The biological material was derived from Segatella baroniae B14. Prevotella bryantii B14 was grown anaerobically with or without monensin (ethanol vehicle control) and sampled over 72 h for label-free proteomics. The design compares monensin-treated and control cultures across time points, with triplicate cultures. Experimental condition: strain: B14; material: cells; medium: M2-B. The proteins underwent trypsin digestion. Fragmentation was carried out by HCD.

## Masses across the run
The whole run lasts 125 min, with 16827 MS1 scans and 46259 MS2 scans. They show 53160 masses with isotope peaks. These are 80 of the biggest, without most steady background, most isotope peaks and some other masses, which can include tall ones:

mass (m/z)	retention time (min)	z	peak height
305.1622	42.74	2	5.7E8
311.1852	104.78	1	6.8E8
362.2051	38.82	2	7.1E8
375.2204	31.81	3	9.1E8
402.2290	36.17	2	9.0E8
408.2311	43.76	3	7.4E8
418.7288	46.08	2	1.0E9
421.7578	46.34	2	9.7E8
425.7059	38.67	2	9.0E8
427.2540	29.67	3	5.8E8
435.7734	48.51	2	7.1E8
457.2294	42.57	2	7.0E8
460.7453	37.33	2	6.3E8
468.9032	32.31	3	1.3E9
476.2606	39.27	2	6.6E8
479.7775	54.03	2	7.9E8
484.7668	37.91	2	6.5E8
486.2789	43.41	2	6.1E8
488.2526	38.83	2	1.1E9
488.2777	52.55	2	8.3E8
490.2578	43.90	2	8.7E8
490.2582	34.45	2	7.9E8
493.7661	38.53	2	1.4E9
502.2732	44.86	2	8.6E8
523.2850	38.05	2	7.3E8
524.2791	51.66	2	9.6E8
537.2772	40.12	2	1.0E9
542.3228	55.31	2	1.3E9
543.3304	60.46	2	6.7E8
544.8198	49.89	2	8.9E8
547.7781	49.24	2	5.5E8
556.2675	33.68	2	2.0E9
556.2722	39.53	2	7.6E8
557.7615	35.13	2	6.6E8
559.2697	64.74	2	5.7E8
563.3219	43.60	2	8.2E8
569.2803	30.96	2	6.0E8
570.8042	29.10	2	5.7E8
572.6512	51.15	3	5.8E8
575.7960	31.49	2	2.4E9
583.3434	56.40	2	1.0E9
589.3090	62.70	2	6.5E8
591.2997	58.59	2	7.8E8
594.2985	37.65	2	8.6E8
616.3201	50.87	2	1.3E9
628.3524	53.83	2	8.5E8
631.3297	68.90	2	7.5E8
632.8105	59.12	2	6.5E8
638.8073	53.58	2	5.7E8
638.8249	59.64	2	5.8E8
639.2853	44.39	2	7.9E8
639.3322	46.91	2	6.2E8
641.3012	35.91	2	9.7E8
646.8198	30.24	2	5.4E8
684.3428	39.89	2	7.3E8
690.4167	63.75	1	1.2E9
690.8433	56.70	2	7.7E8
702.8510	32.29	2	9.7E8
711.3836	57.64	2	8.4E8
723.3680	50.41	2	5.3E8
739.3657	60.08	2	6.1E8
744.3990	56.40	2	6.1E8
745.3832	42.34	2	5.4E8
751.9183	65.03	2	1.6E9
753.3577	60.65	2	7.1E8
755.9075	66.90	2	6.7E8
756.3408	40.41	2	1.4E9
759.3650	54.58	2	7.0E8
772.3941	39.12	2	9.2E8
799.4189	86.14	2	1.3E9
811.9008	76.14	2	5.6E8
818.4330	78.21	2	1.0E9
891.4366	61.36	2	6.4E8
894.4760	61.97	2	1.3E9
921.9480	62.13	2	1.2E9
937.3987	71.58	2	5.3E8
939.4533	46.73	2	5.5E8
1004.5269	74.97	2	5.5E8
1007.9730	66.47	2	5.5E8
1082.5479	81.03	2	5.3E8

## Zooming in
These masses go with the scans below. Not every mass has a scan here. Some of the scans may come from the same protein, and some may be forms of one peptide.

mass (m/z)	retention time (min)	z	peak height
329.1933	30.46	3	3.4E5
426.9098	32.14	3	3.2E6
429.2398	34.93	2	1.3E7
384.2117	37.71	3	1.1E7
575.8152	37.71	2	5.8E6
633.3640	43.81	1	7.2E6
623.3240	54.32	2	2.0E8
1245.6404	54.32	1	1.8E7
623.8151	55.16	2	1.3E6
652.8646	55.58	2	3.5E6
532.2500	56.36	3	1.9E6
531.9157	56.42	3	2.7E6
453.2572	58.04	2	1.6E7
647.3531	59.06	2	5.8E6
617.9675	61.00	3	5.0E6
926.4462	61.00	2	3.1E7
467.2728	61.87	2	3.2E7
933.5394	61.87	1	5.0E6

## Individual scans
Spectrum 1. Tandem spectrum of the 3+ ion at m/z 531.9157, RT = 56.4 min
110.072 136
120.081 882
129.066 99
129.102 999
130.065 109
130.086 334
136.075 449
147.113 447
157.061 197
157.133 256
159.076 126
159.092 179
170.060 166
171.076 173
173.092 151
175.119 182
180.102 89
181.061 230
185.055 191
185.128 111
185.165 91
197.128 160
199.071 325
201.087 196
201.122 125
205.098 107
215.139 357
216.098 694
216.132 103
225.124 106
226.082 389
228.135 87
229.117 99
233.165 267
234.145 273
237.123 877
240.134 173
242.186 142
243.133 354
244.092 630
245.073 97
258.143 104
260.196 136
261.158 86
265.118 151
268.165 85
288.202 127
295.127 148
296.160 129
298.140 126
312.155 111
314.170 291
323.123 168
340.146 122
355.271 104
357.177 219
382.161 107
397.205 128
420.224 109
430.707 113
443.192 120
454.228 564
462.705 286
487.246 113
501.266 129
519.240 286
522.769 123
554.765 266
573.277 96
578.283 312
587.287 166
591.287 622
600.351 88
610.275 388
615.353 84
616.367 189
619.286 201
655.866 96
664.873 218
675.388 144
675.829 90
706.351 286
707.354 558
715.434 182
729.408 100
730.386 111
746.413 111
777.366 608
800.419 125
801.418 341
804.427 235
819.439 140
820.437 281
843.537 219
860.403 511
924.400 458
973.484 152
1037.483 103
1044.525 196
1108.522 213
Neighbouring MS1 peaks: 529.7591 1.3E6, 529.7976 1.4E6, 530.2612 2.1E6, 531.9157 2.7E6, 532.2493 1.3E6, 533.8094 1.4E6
Proposed sequence: NEIEAIM[Oxidation]WHGYSK
Probability correct: 0.99
Lower-ranked matches: none
From: Thiol oxidoreductase (PBR_0669, D8DZR2, Segatella baroniae)
Assigned peaks: {"110.072": "imm. H", "129.102": "y1-H2O+", "130.086": "y1-NH3+", "136.075": "imm. Y", "147.113": "y1+", "159.092": "imm. W", "216.098": "a2+", "216.132": "y2-H2O+", "226.082": "b2-H2O+", "234.145": "y2+", "244.092": "b2+", "296.160": "int. IEA-H2O", "314.170": "int. IEA", "340.146": "b3-NH3+", "357.177": "b3+", "397.205": "y3+", "430.707": "y7-CH4SO++", "454.228": "y4+", "462.705": "y7++", "522.769": "y9-CH4SO++", "554.765": "y9++", "573.277": "y5-H2O+", "587.287": "y10-CH4SO++", "591.287": "y5+", "610.275": "y10-H2O++", "619.286": "y10++", "675.829": "y11++", "777.366": "y6+", "860.403": "y7-CH4SO+", "924.400": "y7+", "973.484": "y8-CH4SO+", "1037.483": "y8+", "1044.525": "y9-CH4SO+", "1108.522": "y9+"}

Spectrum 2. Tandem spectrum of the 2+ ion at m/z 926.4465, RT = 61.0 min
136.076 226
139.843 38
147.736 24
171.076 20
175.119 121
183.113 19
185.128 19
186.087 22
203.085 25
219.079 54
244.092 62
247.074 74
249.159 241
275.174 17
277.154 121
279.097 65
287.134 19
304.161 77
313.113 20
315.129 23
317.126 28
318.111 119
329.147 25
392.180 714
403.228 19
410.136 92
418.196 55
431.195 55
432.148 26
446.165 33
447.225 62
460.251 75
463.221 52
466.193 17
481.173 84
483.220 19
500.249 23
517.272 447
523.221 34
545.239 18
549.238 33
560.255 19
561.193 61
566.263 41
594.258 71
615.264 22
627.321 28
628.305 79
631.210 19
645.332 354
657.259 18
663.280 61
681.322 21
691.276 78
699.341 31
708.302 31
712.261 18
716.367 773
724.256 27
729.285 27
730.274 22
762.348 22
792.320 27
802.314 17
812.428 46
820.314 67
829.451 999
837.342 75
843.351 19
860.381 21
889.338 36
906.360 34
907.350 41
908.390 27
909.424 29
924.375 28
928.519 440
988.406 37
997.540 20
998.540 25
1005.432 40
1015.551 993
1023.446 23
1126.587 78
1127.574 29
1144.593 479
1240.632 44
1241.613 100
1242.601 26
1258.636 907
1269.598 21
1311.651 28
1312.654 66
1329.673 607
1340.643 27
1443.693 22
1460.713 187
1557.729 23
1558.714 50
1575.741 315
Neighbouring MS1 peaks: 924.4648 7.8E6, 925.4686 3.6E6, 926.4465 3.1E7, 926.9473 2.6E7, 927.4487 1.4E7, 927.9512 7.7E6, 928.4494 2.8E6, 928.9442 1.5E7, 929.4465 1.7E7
Proposed sequence: LYDMANESVLAQGGVER
Probability correct: 0.99
Lower-ranked matches: none
From: Acetate kinase (ackA, D8DU70, Segatella baroniae)
Assigned peaks: {"136.076": "imm. Y", "175.119": "y1+", "185.128": "int. LA", "186.087": "int. AN", "203.085": "int. MA", "219.079": "int. DM-CO", "244.092": "int. NE", "247.074": "int. DM", "249.159": "a2+", "277.154": "b2+", "279.097": "int. YD", "287.134": "y2-NH3+", "304.161": "y2+", "315.129": "int. ANE", "317.126": "int. MAN", "318.111": "int. DMA", "392.180": "b3+", "403.228": "y3+", "410.136": "int. YDM", "460.251": "y4+", "481.173": "int. YDMA", "500.249": "y5-NH3+", "517.272": "y5+", "523.221": "b4+", "566.263": "a5+", "594.258": "b5+", "627.321": "y6-H2O+", "628.305": "y6-NH3+", "645.332": "y6+", "691.276": "b6-NH3+", "699.341": "y7-NH3+", "708.302": "b6+", "716.367": "y7+", "812.428": "y8-NH3+", "820.314": "b7-NH3+", "829.451": "y8+", "837.342": "b7+", "906.360": "b8-H2O+", "907.350": "b8-NH3+", "924.375": "b8+", "928.519": "y9+", "997.540": "y10-H2O+", "998.540": "y10-H2O+ M+1", "1005.432": "b9-H2O+", "1015.551": "y10+", "1023.446": "b9+", "1126.587": "y11-H2O+", "1127.574": "y11-NH3+", "1144.593": "y11+", "1240.632": "y12-H2O+", "1241.613": "y12-NH3+", "1258.636": "y12+", "1311.651": "y13-H2O+", "1312.654": "y13-NH3+", "1329.673": "y13+", "1443.693": "y14-NH3+", "1460.713": "y14+", "1557.729": "y15-H2O+", "1558.714": "y15-NH3+", "1575.741": "y15+"}

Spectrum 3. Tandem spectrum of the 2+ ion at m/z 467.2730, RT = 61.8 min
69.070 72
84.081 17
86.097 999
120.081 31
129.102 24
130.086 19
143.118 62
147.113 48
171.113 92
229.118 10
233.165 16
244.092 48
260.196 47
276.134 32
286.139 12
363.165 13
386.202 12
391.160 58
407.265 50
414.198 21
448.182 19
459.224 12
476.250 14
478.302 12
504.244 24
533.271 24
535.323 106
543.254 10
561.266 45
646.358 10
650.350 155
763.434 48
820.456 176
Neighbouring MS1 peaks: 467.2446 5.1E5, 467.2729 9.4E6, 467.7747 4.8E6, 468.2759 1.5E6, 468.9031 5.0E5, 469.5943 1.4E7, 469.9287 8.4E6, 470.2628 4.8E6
Proposed sequence: IGIDGAFIK
Probability correct: 0.99
Lower-ranked matches: none
From: Acetate kinase (ackA, D8DU70, Segatella baroniae)
Assigned peaks: {"84.081": "imm. K-NH3", "86.097": "imm. L/I", "120.081": "imm. F", "129.102": "y1-H2O+", "130.086": "y1-NH3+", "143.118": "a2+", "147.113": "y1+", "171.113": "b2+", "229.118": "int. ID", "244.092": "int. DGA", "260.196": "y2+", "276.134": "int. GAF", "286.139": "int. GID", "391.160": "int. DGAF", "407.265": "y3+", "478.302": "y4+", "535.323": "y5+", "650.350": "y6+", "763.434": "y7+", "820.456": "y8+"}

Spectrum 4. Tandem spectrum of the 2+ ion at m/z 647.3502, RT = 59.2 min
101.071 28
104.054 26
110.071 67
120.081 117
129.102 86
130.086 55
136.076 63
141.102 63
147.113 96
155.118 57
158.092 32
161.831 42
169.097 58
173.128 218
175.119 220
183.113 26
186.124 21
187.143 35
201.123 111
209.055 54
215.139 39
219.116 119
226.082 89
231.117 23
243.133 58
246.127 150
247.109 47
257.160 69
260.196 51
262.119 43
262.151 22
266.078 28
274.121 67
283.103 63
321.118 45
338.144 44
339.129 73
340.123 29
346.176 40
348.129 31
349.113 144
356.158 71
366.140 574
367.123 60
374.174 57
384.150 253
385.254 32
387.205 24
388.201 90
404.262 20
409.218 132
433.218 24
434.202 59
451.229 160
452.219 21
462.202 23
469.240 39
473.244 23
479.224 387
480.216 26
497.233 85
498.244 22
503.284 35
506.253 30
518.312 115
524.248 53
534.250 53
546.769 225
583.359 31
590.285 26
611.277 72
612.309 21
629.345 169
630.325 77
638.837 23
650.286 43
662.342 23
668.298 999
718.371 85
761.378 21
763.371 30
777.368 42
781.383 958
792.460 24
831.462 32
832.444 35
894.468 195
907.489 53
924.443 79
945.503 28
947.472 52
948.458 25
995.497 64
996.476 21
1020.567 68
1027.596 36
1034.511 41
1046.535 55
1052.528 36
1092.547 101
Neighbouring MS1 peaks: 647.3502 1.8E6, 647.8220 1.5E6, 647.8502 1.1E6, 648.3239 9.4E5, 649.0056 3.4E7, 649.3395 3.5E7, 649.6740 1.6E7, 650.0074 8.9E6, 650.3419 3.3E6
Proposed sequence: C[Carbamidomethyl]LLDKEFGAIK
Probability correct: 0.90
Lower-ranked matches: none
From: Acetate kinase (ackA, D8DU70, Segatella baroniae)
Assigned peaks: {"120.081": "imm. F", "129.102": "y1-H2O+", "130.086": "y1-NH3+", "147.113": "y1+", "246.127": "a2+", "260.196": "y2+", "274.121": "b2+", "387.205": "b3+", "630.325": "b5+", "638.837": "prec-NH3++", "792.460": "y7+", "907.489": "y8+", "1020.567": "y9+"}

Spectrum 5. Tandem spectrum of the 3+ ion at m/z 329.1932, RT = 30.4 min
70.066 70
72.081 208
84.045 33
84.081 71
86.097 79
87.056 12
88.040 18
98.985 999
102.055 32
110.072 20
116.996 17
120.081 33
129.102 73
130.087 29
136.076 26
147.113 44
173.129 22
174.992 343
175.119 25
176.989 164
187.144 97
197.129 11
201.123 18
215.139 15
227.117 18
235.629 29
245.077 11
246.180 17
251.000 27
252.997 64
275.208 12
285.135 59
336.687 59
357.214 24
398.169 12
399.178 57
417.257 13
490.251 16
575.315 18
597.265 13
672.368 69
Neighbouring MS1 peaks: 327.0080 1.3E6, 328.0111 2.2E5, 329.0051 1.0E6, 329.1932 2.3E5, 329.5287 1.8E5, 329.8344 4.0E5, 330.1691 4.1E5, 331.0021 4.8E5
Proposed sequence: VTLPNGEKK
Probability correct: 0.99
Lower-ranked matches: none
From: Acetate kinase (ackA, D8DU70, Segatella baroniae)
Assigned peaks: {"70.066": "imm. P", "72.081": "imm. V", "84.045": "imm. E-H2O", "84.081": "imm. K-NH3", "86.097": "imm. L/I", "87.056": "imm. N", "102.055": "imm. E", "129.102": "y1-H2O+", "130.087": "y1-NH3+", "147.113": "y1+", "173.129": "a2+", "201.123": "b2+", "275.208": "y2+", "336.687": "y6++", "398.169": "int. PNGE", "575.315": "y5+", "672.368": "y6+"}

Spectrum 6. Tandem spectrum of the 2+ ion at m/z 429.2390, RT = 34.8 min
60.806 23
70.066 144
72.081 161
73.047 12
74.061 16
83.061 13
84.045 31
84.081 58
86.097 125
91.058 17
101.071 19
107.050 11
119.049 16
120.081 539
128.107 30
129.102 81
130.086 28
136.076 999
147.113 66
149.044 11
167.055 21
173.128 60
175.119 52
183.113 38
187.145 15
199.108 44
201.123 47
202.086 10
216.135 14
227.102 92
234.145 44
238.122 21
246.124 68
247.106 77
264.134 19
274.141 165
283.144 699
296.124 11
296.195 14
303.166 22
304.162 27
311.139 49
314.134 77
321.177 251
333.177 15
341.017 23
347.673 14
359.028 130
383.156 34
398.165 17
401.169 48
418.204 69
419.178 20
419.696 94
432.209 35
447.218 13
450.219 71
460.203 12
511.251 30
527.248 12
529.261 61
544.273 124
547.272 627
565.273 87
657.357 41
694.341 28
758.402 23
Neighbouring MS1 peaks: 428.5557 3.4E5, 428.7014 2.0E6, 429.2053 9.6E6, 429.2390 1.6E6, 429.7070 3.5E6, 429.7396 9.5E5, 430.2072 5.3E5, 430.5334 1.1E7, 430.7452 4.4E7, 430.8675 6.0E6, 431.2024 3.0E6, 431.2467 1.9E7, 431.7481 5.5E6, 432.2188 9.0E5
Compared with scan 5, the neutral mass is about 128.09 Da lighter. Shared peaks include that scan's b2+ and y1+. Moved by the same mass: scan 5's y5+ to 447.218 (y4+ here), y6+ to 544.273 (y5+ here).
Proposed sequence: VTLPNGEK
Probability correct: 0.99
Lower-ranked matches: none
From: Acetate kinase (ackA, D8DU70, Segatella baroniae)
Assigned peaks: {"70.066": "imm. P", "72.081": "imm. V", "74.061": "imm. T", "84.045": "imm. E-H2O", "84.081": "imm. K-NH3", "86.097": "imm. L/I", "129.102": "y1-H2O+", "130.086": "y1-NH3+", "147.113": "y1+", "173.128": "a2+", "183.113": "b2-H2O+", "201.123": "b2+", "296.195": "b3-H2O+", "333.177": "y3+", "447.218": "y4+", "527.248": "y5-NH3+", "544.273": "y5+", "657.357": "y6+", "694.341": "b7-NH3+", "758.402": "y7+"}

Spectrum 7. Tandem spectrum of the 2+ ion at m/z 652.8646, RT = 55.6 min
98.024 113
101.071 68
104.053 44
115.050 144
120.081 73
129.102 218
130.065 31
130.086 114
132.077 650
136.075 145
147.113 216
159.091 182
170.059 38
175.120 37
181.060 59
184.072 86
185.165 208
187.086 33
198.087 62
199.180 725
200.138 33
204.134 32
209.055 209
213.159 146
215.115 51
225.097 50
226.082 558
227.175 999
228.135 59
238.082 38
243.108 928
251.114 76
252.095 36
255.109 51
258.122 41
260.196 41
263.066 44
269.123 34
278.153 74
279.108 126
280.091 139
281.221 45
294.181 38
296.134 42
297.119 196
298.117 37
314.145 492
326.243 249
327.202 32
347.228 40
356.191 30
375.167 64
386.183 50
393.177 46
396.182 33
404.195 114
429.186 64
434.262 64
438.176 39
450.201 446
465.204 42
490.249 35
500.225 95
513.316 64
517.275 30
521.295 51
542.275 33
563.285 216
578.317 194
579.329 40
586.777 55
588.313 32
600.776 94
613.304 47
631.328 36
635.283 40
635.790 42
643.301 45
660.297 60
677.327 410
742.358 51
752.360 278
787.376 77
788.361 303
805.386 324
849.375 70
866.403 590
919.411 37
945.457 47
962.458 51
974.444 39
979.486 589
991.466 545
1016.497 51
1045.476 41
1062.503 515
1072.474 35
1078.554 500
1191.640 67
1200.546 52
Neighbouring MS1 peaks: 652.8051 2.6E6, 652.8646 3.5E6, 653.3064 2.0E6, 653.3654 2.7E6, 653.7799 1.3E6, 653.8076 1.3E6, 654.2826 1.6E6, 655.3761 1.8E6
Proposed sequence: ILVLNC[Propionamide]GSSSIK
Probability correct: 0.90
Lower-ranked matches: none
From: Acetate kinase (ackA, D8DU70, Segatella baroniae)
Assigned peaks: {"129.102": "y1-H2O+", "130.086": "y1-NH3+", "147.113": "y1+", "199.180": "a2+", "227.175": "b2+", "260.196": "y2+", "326.243": "b3+", "327.202": "int. VLN", "347.228": "y3+", "434.262": "y4+", "490.249": "y9++", "521.295": "y5+", "578.317": "y6+", "752.360": "y7+", "849.375": "y8-NH3+", "866.403": "y8+", "962.458": "y9-NH3+", "979.486": "y9+", "1078.554": "y10+", "1191.640": "y11+"}

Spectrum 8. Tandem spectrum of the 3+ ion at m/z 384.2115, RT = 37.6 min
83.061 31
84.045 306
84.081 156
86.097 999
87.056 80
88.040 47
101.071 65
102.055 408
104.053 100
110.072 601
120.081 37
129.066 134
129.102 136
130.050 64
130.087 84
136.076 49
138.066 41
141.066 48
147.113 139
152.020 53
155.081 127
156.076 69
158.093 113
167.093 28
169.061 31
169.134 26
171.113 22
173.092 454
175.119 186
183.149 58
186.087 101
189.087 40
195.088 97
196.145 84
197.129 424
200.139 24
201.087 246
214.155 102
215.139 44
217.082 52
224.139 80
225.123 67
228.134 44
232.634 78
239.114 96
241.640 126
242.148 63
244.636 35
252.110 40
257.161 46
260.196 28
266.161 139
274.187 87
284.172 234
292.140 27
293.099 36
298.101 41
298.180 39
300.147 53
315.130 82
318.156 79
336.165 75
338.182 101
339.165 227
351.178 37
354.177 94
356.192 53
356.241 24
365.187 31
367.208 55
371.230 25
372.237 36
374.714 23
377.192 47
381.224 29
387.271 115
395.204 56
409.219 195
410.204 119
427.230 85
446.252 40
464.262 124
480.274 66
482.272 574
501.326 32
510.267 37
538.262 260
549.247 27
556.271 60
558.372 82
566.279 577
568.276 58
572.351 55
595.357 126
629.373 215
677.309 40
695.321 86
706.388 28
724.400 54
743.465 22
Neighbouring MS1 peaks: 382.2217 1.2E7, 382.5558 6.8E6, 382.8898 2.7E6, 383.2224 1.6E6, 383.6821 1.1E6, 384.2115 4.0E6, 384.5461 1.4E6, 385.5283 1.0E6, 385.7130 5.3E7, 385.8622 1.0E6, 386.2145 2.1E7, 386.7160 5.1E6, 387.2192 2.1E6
Proposed sequence: QINAELPTHK
Probability correct: 0.99
Lower-ranked matches: none
From: Acetate kinase (ackA, D8DU70, Segatella baroniae)
Assigned peaks: {"84.045": "imm. E-H2O", "84.081": "imm. K-NH3", "86.097": "imm. L/I", "87.056": "imm. N", "101.071": "a1+", "102.055": "imm. E", "110.072": "imm. H", "129.102": "y1-H2O+", "130.087": "y1-NH3+", "147.113": "y1+", "158.093": "int. NA-CO", "173.092": "int. AE-CO", "186.087": "int. NA", "200.139": "int. IN-CO", "201.087": "int. AE", "214.155": "a2+", "224.139": "b2-H2O+", "225.123": "b2-NH3+", "228.134": "int. IN", "232.634": "y4-H2O++", "239.114": "int. TH", "241.640": "y4++", "242.148": "b2+", "266.161": "y2-H2O+", "284.172": "y2+", "298.180": "y5++", "315.130": "int. NAE", "318.156": "int. PTH-H2O", "336.165": "int. PTH", "338.182": "b3-H2O+", "339.165": "b3-NH3+", "356.192": "b3+", "367.208": "y3-H2O+", "409.219": "b4-H2O+", "410.204": "b4-NH3+", "427.230": "b4+", "464.262": "y4-H2O+", "482.272": "y4+", "538.262": "b5-H2O+", "556.271": "b5+", "595.357": "y5+", "706.388": "y6-H2O+", "724.400": "y6+"}

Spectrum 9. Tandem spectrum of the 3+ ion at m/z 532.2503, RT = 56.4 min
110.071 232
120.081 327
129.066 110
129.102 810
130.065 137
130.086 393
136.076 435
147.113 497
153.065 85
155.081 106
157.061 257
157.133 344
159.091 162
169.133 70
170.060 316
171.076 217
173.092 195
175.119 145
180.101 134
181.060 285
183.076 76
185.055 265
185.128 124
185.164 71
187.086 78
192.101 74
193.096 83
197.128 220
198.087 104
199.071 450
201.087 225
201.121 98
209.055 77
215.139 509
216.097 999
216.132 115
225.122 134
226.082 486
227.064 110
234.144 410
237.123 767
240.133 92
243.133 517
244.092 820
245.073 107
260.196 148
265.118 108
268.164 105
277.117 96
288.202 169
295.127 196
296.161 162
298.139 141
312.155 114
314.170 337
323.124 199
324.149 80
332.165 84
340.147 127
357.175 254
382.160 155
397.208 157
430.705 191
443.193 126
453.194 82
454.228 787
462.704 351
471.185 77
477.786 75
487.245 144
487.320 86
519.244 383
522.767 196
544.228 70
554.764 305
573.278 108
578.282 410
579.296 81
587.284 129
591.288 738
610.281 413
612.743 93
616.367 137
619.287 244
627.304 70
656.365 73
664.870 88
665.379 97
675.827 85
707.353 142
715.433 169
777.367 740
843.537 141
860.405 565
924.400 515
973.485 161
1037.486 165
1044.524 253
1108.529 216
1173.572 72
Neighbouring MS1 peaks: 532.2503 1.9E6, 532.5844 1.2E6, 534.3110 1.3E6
Proposed sequence: NEIEAIM[Oxidation]WHGYSK picked at isotope +1
Probability correct: 0.98
Lower-ranked matches: none
From: Thiol oxidoreductase (PBR_0669, D8DZR2, Segatella baroniae)
Assigned peaks: {"110.071": "imm. H", "129.102": "y1-H2O+", "130.086": "y1-NH3+", "136.076": "imm. Y", "147.113": "y1+", "157.133": "int. AI-CO", "159.091": "imm. W", "173.092": "int. EA-CO", "183.076": "int. EA-H2O", "185.128": "int. AI", "201.087": "int. EA", "215.139": "int. EI-CO", "216.097": "a2+", "216.132": "y2-H2O+", "225.122": "int. EI-H2O", "226.082": "b2-H2O+", "227.064": "b2-NH3+", "234.144": "y2+", "243.133": "int. EI", "244.092": "b2+", "296.161": "int. IEA-H2O", "314.170": "int. IEA", "332.165": "int. AIM[Oxidation]", "340.147": "b3-NH3+", "357.175": "b3+", "397.208": "y3+", "430.705": "y7-CH4SO++", "454.228": "y4+", "462.704": "y7++", "487.245": "y8-CH4SO++", "519.244": "y8++", "522.767": "y9-CH4SO++", "544.228": "int. WHGY", "554.764": "y9++", "573.278": "y5-H2O+", "587.284": "y10-CH4SO++", "591.288": "y5+", "610.281": "y10-H2O++", "619.287": "y10++", "675.827": "y11++", "777.367": "y6+", "860.405": "y7-CH4SO+", "924.400": "y7+", "973.485": "y8-CH4SO+", "1037.486": "y8+", "1044.524": "y9-CH4SO+", "1108.529": "y9+", "1173.572": "y10-CH4SO+"}

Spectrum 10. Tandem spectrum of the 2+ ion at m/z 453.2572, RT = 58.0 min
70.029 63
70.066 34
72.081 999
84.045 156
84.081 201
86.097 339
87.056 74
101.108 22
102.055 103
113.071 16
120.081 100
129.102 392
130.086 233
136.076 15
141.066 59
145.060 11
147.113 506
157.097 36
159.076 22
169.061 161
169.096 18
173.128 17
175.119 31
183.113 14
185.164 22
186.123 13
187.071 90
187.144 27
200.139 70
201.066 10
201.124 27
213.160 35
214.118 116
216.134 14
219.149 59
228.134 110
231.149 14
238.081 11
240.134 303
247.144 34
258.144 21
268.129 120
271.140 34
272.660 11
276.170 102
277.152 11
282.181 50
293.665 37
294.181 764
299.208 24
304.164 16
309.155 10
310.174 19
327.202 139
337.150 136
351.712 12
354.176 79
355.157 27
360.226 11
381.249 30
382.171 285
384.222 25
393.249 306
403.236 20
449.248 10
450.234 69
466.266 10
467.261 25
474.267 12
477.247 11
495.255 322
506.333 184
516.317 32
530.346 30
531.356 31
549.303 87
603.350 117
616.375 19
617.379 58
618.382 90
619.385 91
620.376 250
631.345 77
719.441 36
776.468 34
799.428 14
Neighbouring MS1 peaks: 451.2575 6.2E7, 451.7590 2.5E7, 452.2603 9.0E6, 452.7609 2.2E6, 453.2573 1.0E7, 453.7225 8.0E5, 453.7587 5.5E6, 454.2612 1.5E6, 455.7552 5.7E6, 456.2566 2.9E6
Proposed sequence: EGVNLVFK
Probability correct: 0.99
Lower-ranked matches: none
From: Acetate kinase (ackA, D8DU70, Segatella baroniae)
Assigned peaks: {"72.081": "imm. V", "84.045": "imm. E-H2O", "84.081": "imm. K-NH3", "86.097": "imm. L/I", "87.056": "imm. N", "101.108": "imm. K", "102.055": "a1+", "120.081": "imm. F", "129.102": "y1-H2O+", "130.086": "y1-NH3+", "147.113": "y1+", "157.097": "int. GV", "159.076": "a2+", "169.061": "b2-H2O+", "185.164": "int. LV-CO", "186.123": "int. VN-CO", "187.071": "b2+", "200.139": "int. NL-CO", "213.160": "int. LV", "214.118": "int. VN", "219.149": "int. VF-CO", "228.134": "int. NL", "247.144": "int. VF", "258.144": "a3+", "268.129": "b3-H2O+", "271.140": "int. GVN", "276.170": "y2-H2O+", "277.152": "y2-NH3+", "294.181": "y2+", "327.202": "int. VNL", "351.712": "y6-NH3++", "360.226": "y6++", "382.171": "b4-H2O+", "384.222": "int. GVNL", "393.249": "y3+", "474.267": "int. NLVF", "495.255": "b5-H2O+", "506.333": "y4+", "603.350": "y5-NH3+", "620.376": "y5+", "719.441": "y6+", "776.468": "y7+"}

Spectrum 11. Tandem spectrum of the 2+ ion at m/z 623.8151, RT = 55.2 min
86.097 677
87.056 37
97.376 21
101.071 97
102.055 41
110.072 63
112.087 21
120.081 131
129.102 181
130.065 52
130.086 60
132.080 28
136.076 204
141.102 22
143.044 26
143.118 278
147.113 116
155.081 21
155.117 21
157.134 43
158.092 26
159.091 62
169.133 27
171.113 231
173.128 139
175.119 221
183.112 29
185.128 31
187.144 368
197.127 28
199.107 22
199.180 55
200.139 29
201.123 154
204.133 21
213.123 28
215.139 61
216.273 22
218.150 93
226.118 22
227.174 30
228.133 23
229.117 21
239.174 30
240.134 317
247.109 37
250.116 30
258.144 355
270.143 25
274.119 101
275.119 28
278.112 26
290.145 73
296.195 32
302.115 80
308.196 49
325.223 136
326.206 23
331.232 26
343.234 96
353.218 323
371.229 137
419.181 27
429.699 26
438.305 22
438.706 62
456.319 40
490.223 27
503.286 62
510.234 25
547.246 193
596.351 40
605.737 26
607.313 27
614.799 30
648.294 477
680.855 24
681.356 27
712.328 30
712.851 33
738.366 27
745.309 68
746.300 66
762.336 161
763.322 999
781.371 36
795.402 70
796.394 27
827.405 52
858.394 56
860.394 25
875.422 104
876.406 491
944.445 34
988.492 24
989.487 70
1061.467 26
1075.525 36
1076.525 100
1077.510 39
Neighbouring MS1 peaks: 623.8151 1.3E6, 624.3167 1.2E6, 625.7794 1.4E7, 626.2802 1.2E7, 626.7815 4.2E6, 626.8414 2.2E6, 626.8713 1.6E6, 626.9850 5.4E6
Proposed sequence: GLSLIN[Deamidated]TGAEDR
Probability correct: 0.99
Lower-ranked matches: none
From: Thiol oxidoreductase (PBR_0669, D8DZR2, Segatella baroniae)
Assigned peaks: {"86.097": "imm. L/I", "102.055": "imm. E", "112.087": "imm. R-NH3", "143.118": "a2+", "158.092": "y1-NH3+", "171.113": "b2+", "173.128": "int. LS-CO", "175.119": "y1+", "183.112": "int. LS-H2O", "199.180": "int. LI-CO", "201.123": "int. LS", "227.174": "int. LI", "229.117": "int. IN[Deamidated]", "240.134": "b3-H2O+", "258.144": "b3+", "290.145": "y2+", "343.234": "a4+", "353.218": "b4-H2O+", "371.229": "b4+", "429.699": "y8-H2O++", "438.706": "y8++", "490.223": "y4+", "547.246": "y5+", "648.294": "y6+", "745.309": "y7-H2O+", "746.300": "y7-NH3+", "763.322": "y7+", "858.394": "y8-H2O+", "876.406": "y8+", "989.487": "y9+", "1076.525": "y10+"}

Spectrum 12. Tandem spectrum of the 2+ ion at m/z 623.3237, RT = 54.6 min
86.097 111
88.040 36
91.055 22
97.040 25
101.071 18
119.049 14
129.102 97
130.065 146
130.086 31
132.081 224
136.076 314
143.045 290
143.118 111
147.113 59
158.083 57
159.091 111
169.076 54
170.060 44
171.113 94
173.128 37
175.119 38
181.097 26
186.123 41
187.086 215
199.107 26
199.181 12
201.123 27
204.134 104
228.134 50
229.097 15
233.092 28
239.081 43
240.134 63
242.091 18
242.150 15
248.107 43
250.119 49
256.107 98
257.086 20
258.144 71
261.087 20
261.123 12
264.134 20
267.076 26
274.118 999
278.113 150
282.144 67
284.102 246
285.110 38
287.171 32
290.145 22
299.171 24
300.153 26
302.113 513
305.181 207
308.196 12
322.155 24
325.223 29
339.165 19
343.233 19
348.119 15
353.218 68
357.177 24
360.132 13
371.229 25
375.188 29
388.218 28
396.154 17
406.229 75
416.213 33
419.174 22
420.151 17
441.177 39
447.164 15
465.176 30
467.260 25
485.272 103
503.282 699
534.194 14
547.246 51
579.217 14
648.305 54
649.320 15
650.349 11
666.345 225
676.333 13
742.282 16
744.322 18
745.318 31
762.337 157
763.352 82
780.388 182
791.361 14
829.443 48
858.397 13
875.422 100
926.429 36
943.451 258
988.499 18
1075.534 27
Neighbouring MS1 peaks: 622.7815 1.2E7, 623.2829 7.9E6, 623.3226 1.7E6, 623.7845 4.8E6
Against scan 11, the neutral mass is about 0.98 Da lighter. Shared peaks include that scan's b2+, b3+, b4+, y1+, y2+ and y5+. Shifted by that mass: that scan's y7+ to 762.337, y8+ to 875.422, y9+ to 988.499, y10+ to 1075.534.
Proposed sequence: GLSLINTGAEDR
Probability correct: 0.90
Lower-ranked matches: none
From: Thiol oxidoreductase (PBR_0669, D8DZR2, Segatella baroniae)
Assigned peaks: {"86.097": "imm. L/I", "88.040": "imm. D", "143.118": "a2+", "171.113": "b2+", "175.119": "y1+", "240.134": "b3-H2O+", "258.144": "b3+", "290.145": "y2+", "343.233": "a4+", "353.218": "b4-H2O+", "371.229": "b4+", "547.246": "y5+", "744.322": "y7-H2O+", "745.318": "y7-NH3+", "762.337": "y7+", "858.397": "y8-NH3+", "875.422": "y8+", "988.499": "y9+", "1075.534": "y10+"}
Another precursor seems to contribute: DWYNYPTTGK/2 at m/z 622.78, with y1+ 147.113, y2+ 204.134, b2+ 302.113, y3+ 305.181, y4+ 406.229, b3+ 465.176, y5+ 503.282, b4+ 579.217, y6+ 666.345, b5+ 742.282, y7+ 780.388, y8+ 943.451

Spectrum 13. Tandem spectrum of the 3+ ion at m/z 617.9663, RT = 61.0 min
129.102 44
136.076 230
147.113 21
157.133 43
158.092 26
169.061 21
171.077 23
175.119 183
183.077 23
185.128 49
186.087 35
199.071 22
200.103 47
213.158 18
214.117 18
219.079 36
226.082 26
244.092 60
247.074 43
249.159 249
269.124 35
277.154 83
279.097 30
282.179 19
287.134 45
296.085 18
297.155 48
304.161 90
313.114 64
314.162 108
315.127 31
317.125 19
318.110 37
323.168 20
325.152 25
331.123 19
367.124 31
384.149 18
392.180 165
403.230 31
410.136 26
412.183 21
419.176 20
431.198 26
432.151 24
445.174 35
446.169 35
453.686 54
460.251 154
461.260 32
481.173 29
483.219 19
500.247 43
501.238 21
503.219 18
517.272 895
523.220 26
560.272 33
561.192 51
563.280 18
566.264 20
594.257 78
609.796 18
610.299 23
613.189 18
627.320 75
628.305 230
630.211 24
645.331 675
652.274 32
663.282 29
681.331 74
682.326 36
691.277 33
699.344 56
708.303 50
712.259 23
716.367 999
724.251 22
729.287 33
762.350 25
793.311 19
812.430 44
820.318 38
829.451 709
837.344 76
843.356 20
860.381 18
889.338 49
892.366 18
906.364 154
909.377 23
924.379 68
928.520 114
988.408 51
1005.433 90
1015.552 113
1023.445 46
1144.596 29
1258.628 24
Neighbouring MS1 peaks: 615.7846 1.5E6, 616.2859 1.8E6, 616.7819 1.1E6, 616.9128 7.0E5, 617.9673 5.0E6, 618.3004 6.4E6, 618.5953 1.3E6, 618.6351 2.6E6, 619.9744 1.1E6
The same neutral mass as scan 2, in a different charge state and at about the same time. Shared peaks include scan 2's y5+, y6+, y7+, y8+, y9+, y10+, y11+ and y12+.
Proposed sequence: LYDMANESVLAQGGVER
Probability correct: 0.99
Lower-ranked matches: none
From: Acetate kinase (ackA, D8DU70, Segatella baroniae)
Assigned peaks: {"136.076": "imm. Y", "157.133": "int. LA-CO", "158.092": "y1-NH3+", "175.119": "y1+", "185.128": "int. LA", "186.087": "int. AN", "200.103": "int. AQ", "213.158": "int. VL", "214.117": "int. GGV", "219.079": "int. DM-CO", "226.082": "int. NE-H2O", "244.092": "int. NE", "247.074": "int. DM", "249.159": "a2+", "277.154": "b2+", "279.097": "int. YD", "287.134": "y2-NH3+", "304.161": "y2+", "313.114": "int. NES-H2O", "314.162": "y6-H2O++", "315.127": "int. ANE", "317.125": "int. MAN", "318.110": "int. DMA", "323.168": "y6++", "331.123": "int. NES", "392.180": "b3+", "403.230": "y3+", "410.136": "int. YDM", "432.151": "int. DMAN", "446.169": "int. MANE", "460.251": "y4+", "481.173": "int. YDMA", "500.247": "y5-NH3+", "517.272": "y5+", "523.220": "b4+", "566.264": "a5+", "594.257": "b5+", "627.320": "y6-H2O+", "628.305": "y6-NH3+", "645.331": "y6+", "691.277": "b6-NH3+", "699.344": "y7-NH3+", "708.303": "b6+", "716.367": "y7+", "812.430": "y8-NH3+", "820.318": "b7-NH3+", "829.451": "y8+", "837.344": "b7+", "906.364": "b8-H2O+", "924.379": "b8+", "928.520": "y9+", "1005.433": "b9-H2O+", "1015.552": "y10+", "1023.445": "b9+", "1144.596": "y11+", "1258.628": "y12+"}

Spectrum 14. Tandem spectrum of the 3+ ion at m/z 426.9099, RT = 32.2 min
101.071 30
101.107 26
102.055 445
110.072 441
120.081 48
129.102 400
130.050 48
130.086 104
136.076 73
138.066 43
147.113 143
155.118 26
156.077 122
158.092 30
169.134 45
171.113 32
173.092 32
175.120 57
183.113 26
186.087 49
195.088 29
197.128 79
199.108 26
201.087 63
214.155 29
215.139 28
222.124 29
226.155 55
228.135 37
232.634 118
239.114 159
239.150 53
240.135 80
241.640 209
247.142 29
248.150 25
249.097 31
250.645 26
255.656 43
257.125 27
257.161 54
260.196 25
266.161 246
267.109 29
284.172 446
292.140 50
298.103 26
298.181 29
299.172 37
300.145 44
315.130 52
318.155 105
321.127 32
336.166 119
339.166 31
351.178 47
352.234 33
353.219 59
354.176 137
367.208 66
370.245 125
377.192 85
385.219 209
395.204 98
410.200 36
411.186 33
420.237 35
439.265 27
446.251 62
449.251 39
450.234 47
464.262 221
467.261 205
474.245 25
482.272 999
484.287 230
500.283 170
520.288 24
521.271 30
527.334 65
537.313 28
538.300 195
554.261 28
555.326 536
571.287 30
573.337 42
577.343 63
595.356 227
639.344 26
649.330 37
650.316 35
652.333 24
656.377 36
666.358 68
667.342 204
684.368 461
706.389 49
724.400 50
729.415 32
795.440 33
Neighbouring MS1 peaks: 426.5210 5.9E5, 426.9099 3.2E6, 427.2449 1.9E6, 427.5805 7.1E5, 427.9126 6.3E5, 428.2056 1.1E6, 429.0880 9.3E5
Against scan 8, the neutral mass is about 128.10 Da heavier. Shared peaks include scan 8's y1+, y2+, y4+, y4++, y5+, y5++ and y6+. Shifted by that mass: that scan's b2+ to 370.245 (b3+ here), b3+ to 484.287 (b4+ here), b4+ to 555.326 (b5+ here), b5+ to 684.368 (b6+ here).
Proposed sequence: KQINAELPTHK
Probability correct: 0.99
Lower-ranked matches: none
From: Acetate kinase (ackA, D8DU70, Segatella baroniae)
Assigned peaks: {"101.071": "imm. Q", "101.107": "a1+", "102.055": "imm. E", "110.072": "imm. H", "120.081": "b2-H2O++", "129.102": "y1-H2O+", "130.086": "y1-NH3+", "147.113": "y1+", "158.092": "int. NA-CO", "171.113": "int. PT-CO", "173.092": "int. AE-CO", "186.087": "int. NA", "199.108": "int. PT", "201.087": "int. AE", "228.135": "int. IN", "232.634": "y4-H2O++", "239.114": "int. TH", "239.150": "b2-H2O+", "240.135": "b2-NH3+", "241.640": "y4++", "257.161": "b2+", "266.161": "y2-H2O+", "284.172": "y2+", "298.181": "y5++", "299.172": "int. INA", "315.130": "int. NAE", "318.155": "int. PTH-H2O", "336.166": "int. PTH", "352.234": "b3-H2O+", "353.219": "b3-NH3+", "367.208": "y3-H2O+", "370.245": "b3+", "385.219": "y3+", "449.251": "int. LPTH", "464.262": "y4-H2O+", "467.261": "b4-NH3+", "482.272": "y4+", "484.287": "b4+", "527.334": "a5+", "537.313": "b5-H2O+", "538.300": "b5-NH3+", "555.326": "b5+", "577.343": "y5-H2O+", "595.356": "y5+", "656.377": "a6+", "666.358": "b6-H2O+", "667.342": "b6-NH3+", "684.368": "b6+", "706.389": "y6-H2O+", "724.400": "y6+", "795.440": "y7+"}

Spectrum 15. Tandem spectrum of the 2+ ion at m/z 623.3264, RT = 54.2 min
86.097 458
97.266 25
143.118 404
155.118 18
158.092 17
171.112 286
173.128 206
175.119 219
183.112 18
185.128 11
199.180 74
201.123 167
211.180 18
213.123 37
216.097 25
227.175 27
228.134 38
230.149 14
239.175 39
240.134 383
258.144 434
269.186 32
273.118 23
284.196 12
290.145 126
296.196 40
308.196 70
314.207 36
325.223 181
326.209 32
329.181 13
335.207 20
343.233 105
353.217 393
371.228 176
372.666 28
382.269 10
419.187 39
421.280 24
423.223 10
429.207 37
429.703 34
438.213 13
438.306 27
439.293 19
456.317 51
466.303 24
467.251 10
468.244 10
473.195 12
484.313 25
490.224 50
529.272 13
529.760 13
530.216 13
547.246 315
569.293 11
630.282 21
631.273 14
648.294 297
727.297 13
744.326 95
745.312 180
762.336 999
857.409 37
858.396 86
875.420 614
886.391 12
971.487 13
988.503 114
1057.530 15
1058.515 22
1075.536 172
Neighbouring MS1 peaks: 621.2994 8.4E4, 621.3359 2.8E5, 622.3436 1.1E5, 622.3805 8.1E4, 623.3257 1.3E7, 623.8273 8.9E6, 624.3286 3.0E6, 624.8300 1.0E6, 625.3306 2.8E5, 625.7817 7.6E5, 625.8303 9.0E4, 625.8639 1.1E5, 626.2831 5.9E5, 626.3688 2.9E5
The same precursor as scan 12 and at about the same time. Shared peaks include that scan's b4+, y1+, y2+, y5+, y7+, y8+, y9+ and y10+.
Proposed sequence: GLSLINTGAEDR
Probability correct: 0.99
Lower-ranked matches: none
From: Thiol oxidoreductase (PBR_0669, D8DZR2, Segatella baroniae)
Assigned peaks: {"86.097": "imm. L/I", "143.118": "a2+", "158.092": "y1-NH3+", "171.112": "b2+", "173.128": "int. LS-CO", "175.119": "y1+", "183.112": "int. LS-H2O", "199.180": "int. LI-CO", "201.123": "int. LS", "216.097": "int. NT", "227.175": "int. LI", "228.134": "int. IN", "230.149": "a3+", "240.134": "b3-H2O+", "258.144": "b3+", "273.118": "y2-NH3+", "290.145": "y2+", "296.196": "int. LSL-H2O", "314.207": "int. LSL", "329.181": "int. INT", "343.233": "a4+", "353.217": "b4-H2O+", "371.228": "b4+", "372.666": "y7-H2O++", "419.187": "y3+", "429.207": "y8-H2O++", "429.703": "y8-NH3++", "438.213": "y8++", "456.317": "a5+", "466.303": "b5-H2O+", "473.195": "y4-NH3+", "484.313": "b5+", "490.224": "y4+", "529.272": "y10-H2O++", "529.760": "y10-NH3++", "530.216": "y5-NH3+", "547.246": "y5+", "630.282": "y6-H2O+", "648.294": "y6+", "744.326": "y7-H2O+", "745.312": "y7-NH3+", "762.336": "y7+", "857.409": "y8-H2O+", "858.396": "y8-NH3+", "875.420": "y8+", "988.503": "y9+", "1057.530": "y10-H2O+", "1058.515": "y10-NH3+", "1075.536": "y10+"}

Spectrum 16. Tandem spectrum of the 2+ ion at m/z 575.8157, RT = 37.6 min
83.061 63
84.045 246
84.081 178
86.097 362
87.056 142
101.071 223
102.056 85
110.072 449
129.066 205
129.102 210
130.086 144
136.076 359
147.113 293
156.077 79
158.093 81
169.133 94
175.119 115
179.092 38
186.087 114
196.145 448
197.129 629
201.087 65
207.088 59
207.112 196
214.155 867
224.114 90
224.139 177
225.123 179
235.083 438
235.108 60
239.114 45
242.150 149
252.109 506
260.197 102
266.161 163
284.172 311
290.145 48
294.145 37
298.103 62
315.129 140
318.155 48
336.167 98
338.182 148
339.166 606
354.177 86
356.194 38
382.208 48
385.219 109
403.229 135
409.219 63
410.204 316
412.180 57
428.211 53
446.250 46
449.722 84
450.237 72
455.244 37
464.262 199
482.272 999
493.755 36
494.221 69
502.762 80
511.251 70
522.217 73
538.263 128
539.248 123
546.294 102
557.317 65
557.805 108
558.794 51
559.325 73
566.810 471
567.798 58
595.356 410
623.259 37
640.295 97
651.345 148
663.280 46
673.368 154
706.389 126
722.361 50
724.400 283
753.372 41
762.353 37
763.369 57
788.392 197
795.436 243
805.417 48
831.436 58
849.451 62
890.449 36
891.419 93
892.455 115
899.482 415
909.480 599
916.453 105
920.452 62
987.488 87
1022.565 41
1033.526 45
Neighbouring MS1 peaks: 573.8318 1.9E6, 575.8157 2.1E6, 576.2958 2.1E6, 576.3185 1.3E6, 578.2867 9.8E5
The same neutral mass as scan 8, in a different charge state and at about the same time. Shared peaks include scan 8's b2+, b3+, y1+, y2+, y4+, y5+ and y6+.
Proposed sequence: QINAELPTHK
Probability correct: 0.99
Lower-ranked matches: none
From: Acetate kinase (ackA, D8DU70, Segatella baroniae)
Assigned peaks: {"84.045": "imm. E-H2O", "84.081": "imm. K-NH3", "86.097": "imm. L/I", "87.056": "imm. N", "101.071": "a1+", "102.056": "imm. E", "110.072": "imm. H", "129.102": "y1-H2O+", "130.086": "y1-NH3+", "147.113": "y1+", "158.093": "int. NA-CO", "186.087": "int. NA", "201.087": "int. AE", "214.155": "a2+", "224.139": "b2-H2O+", "225.123": "b2-NH3+", "239.114": "int. TH", "242.150": "b2+", "266.161": "y2-H2O+", "284.172": "y2+", "315.129": "int. NAE", "318.155": "int. PTH-H2O", "336.167": "int. PTH", "338.182": "b3-H2O+", "339.166": "b3-NH3+", "356.194": "b3+", "385.219": "y3+", "409.219": "b4-H2O+", "410.204": "b4-NH3+", "455.244": "y8++", "464.262": "y4-H2O+", "482.272": "y4+", "493.755": "b9-H2O++", "502.762": "b9++", "538.263": "b5-H2O+", "539.248": "b5-NH3+", "566.810": "prec-H2O++", "595.356": "y5+", "651.345": "b6-H2O+", "706.389": "y6-H2O+", "724.400": "y6+", "795.436": "y7+", "849.451": "b8-H2O+", "892.455": "y8-NH3+", "909.480": "y8+", "987.488": "b9-NH3+", "1022.565": "y9+"}

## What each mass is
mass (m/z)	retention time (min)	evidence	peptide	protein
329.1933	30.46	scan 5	VTLPNGEKK	ackA
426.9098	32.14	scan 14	KQINAELPTHK	ackA
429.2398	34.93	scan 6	VTLPNGEK	ackA
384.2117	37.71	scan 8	QINAELPTHK	ackA
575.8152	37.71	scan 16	QINAELPTHK	ackA
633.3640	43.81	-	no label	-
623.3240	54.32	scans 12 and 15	GLSLINTGAEDR	Thiol oxidoreductase (D8DZR2)
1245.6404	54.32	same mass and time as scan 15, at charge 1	GLSLINTGAEDR	Thiol oxidoreductase (D8DZR2)
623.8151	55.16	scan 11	GLSLIN[Deamidated]TGAEDR	Thiol oxidoreductase (D8DZR2)
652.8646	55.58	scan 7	ILVLNC[Propionamide]GSSSIK	ackA
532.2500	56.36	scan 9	NEIEAIM[Oxidation]WHGYSK picked at isotope +1	Thiol oxidoreductase (D8DZR2)
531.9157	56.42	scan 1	NEIEAIM[Oxidation]WHGYSK	Thiol oxidoreductase (D8DZR2)
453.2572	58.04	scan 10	EGVNLVFK	ackA
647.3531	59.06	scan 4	C[Carbamidomethyl]LLDKEFGAIK	ackA
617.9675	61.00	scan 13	LYDMANESVLAQGGVER	ackA
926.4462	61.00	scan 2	LYDMANESVLAQGGVER	ackA
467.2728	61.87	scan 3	IGIDGAFIK	ackA
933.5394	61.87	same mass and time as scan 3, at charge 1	IGIDGAFIK	ackA

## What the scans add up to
- Scans 1, 9, 11, 12 and 15: 2 peptides of Thiol oxidoreductase (PBR_0669, D8DZR2, Segatella baroniae). These scans cover residues 523-534 and 542-554 of its 583 residues.
- Scans 2, 3, 4, 5, 6, 7, 8, 10, 13, 14 and 16: 9 peptides of Acetate kinase (ackA, D8DU70, Segatella baroniae). These scans cover residues 3-14 and 17-80 of its 400 residues.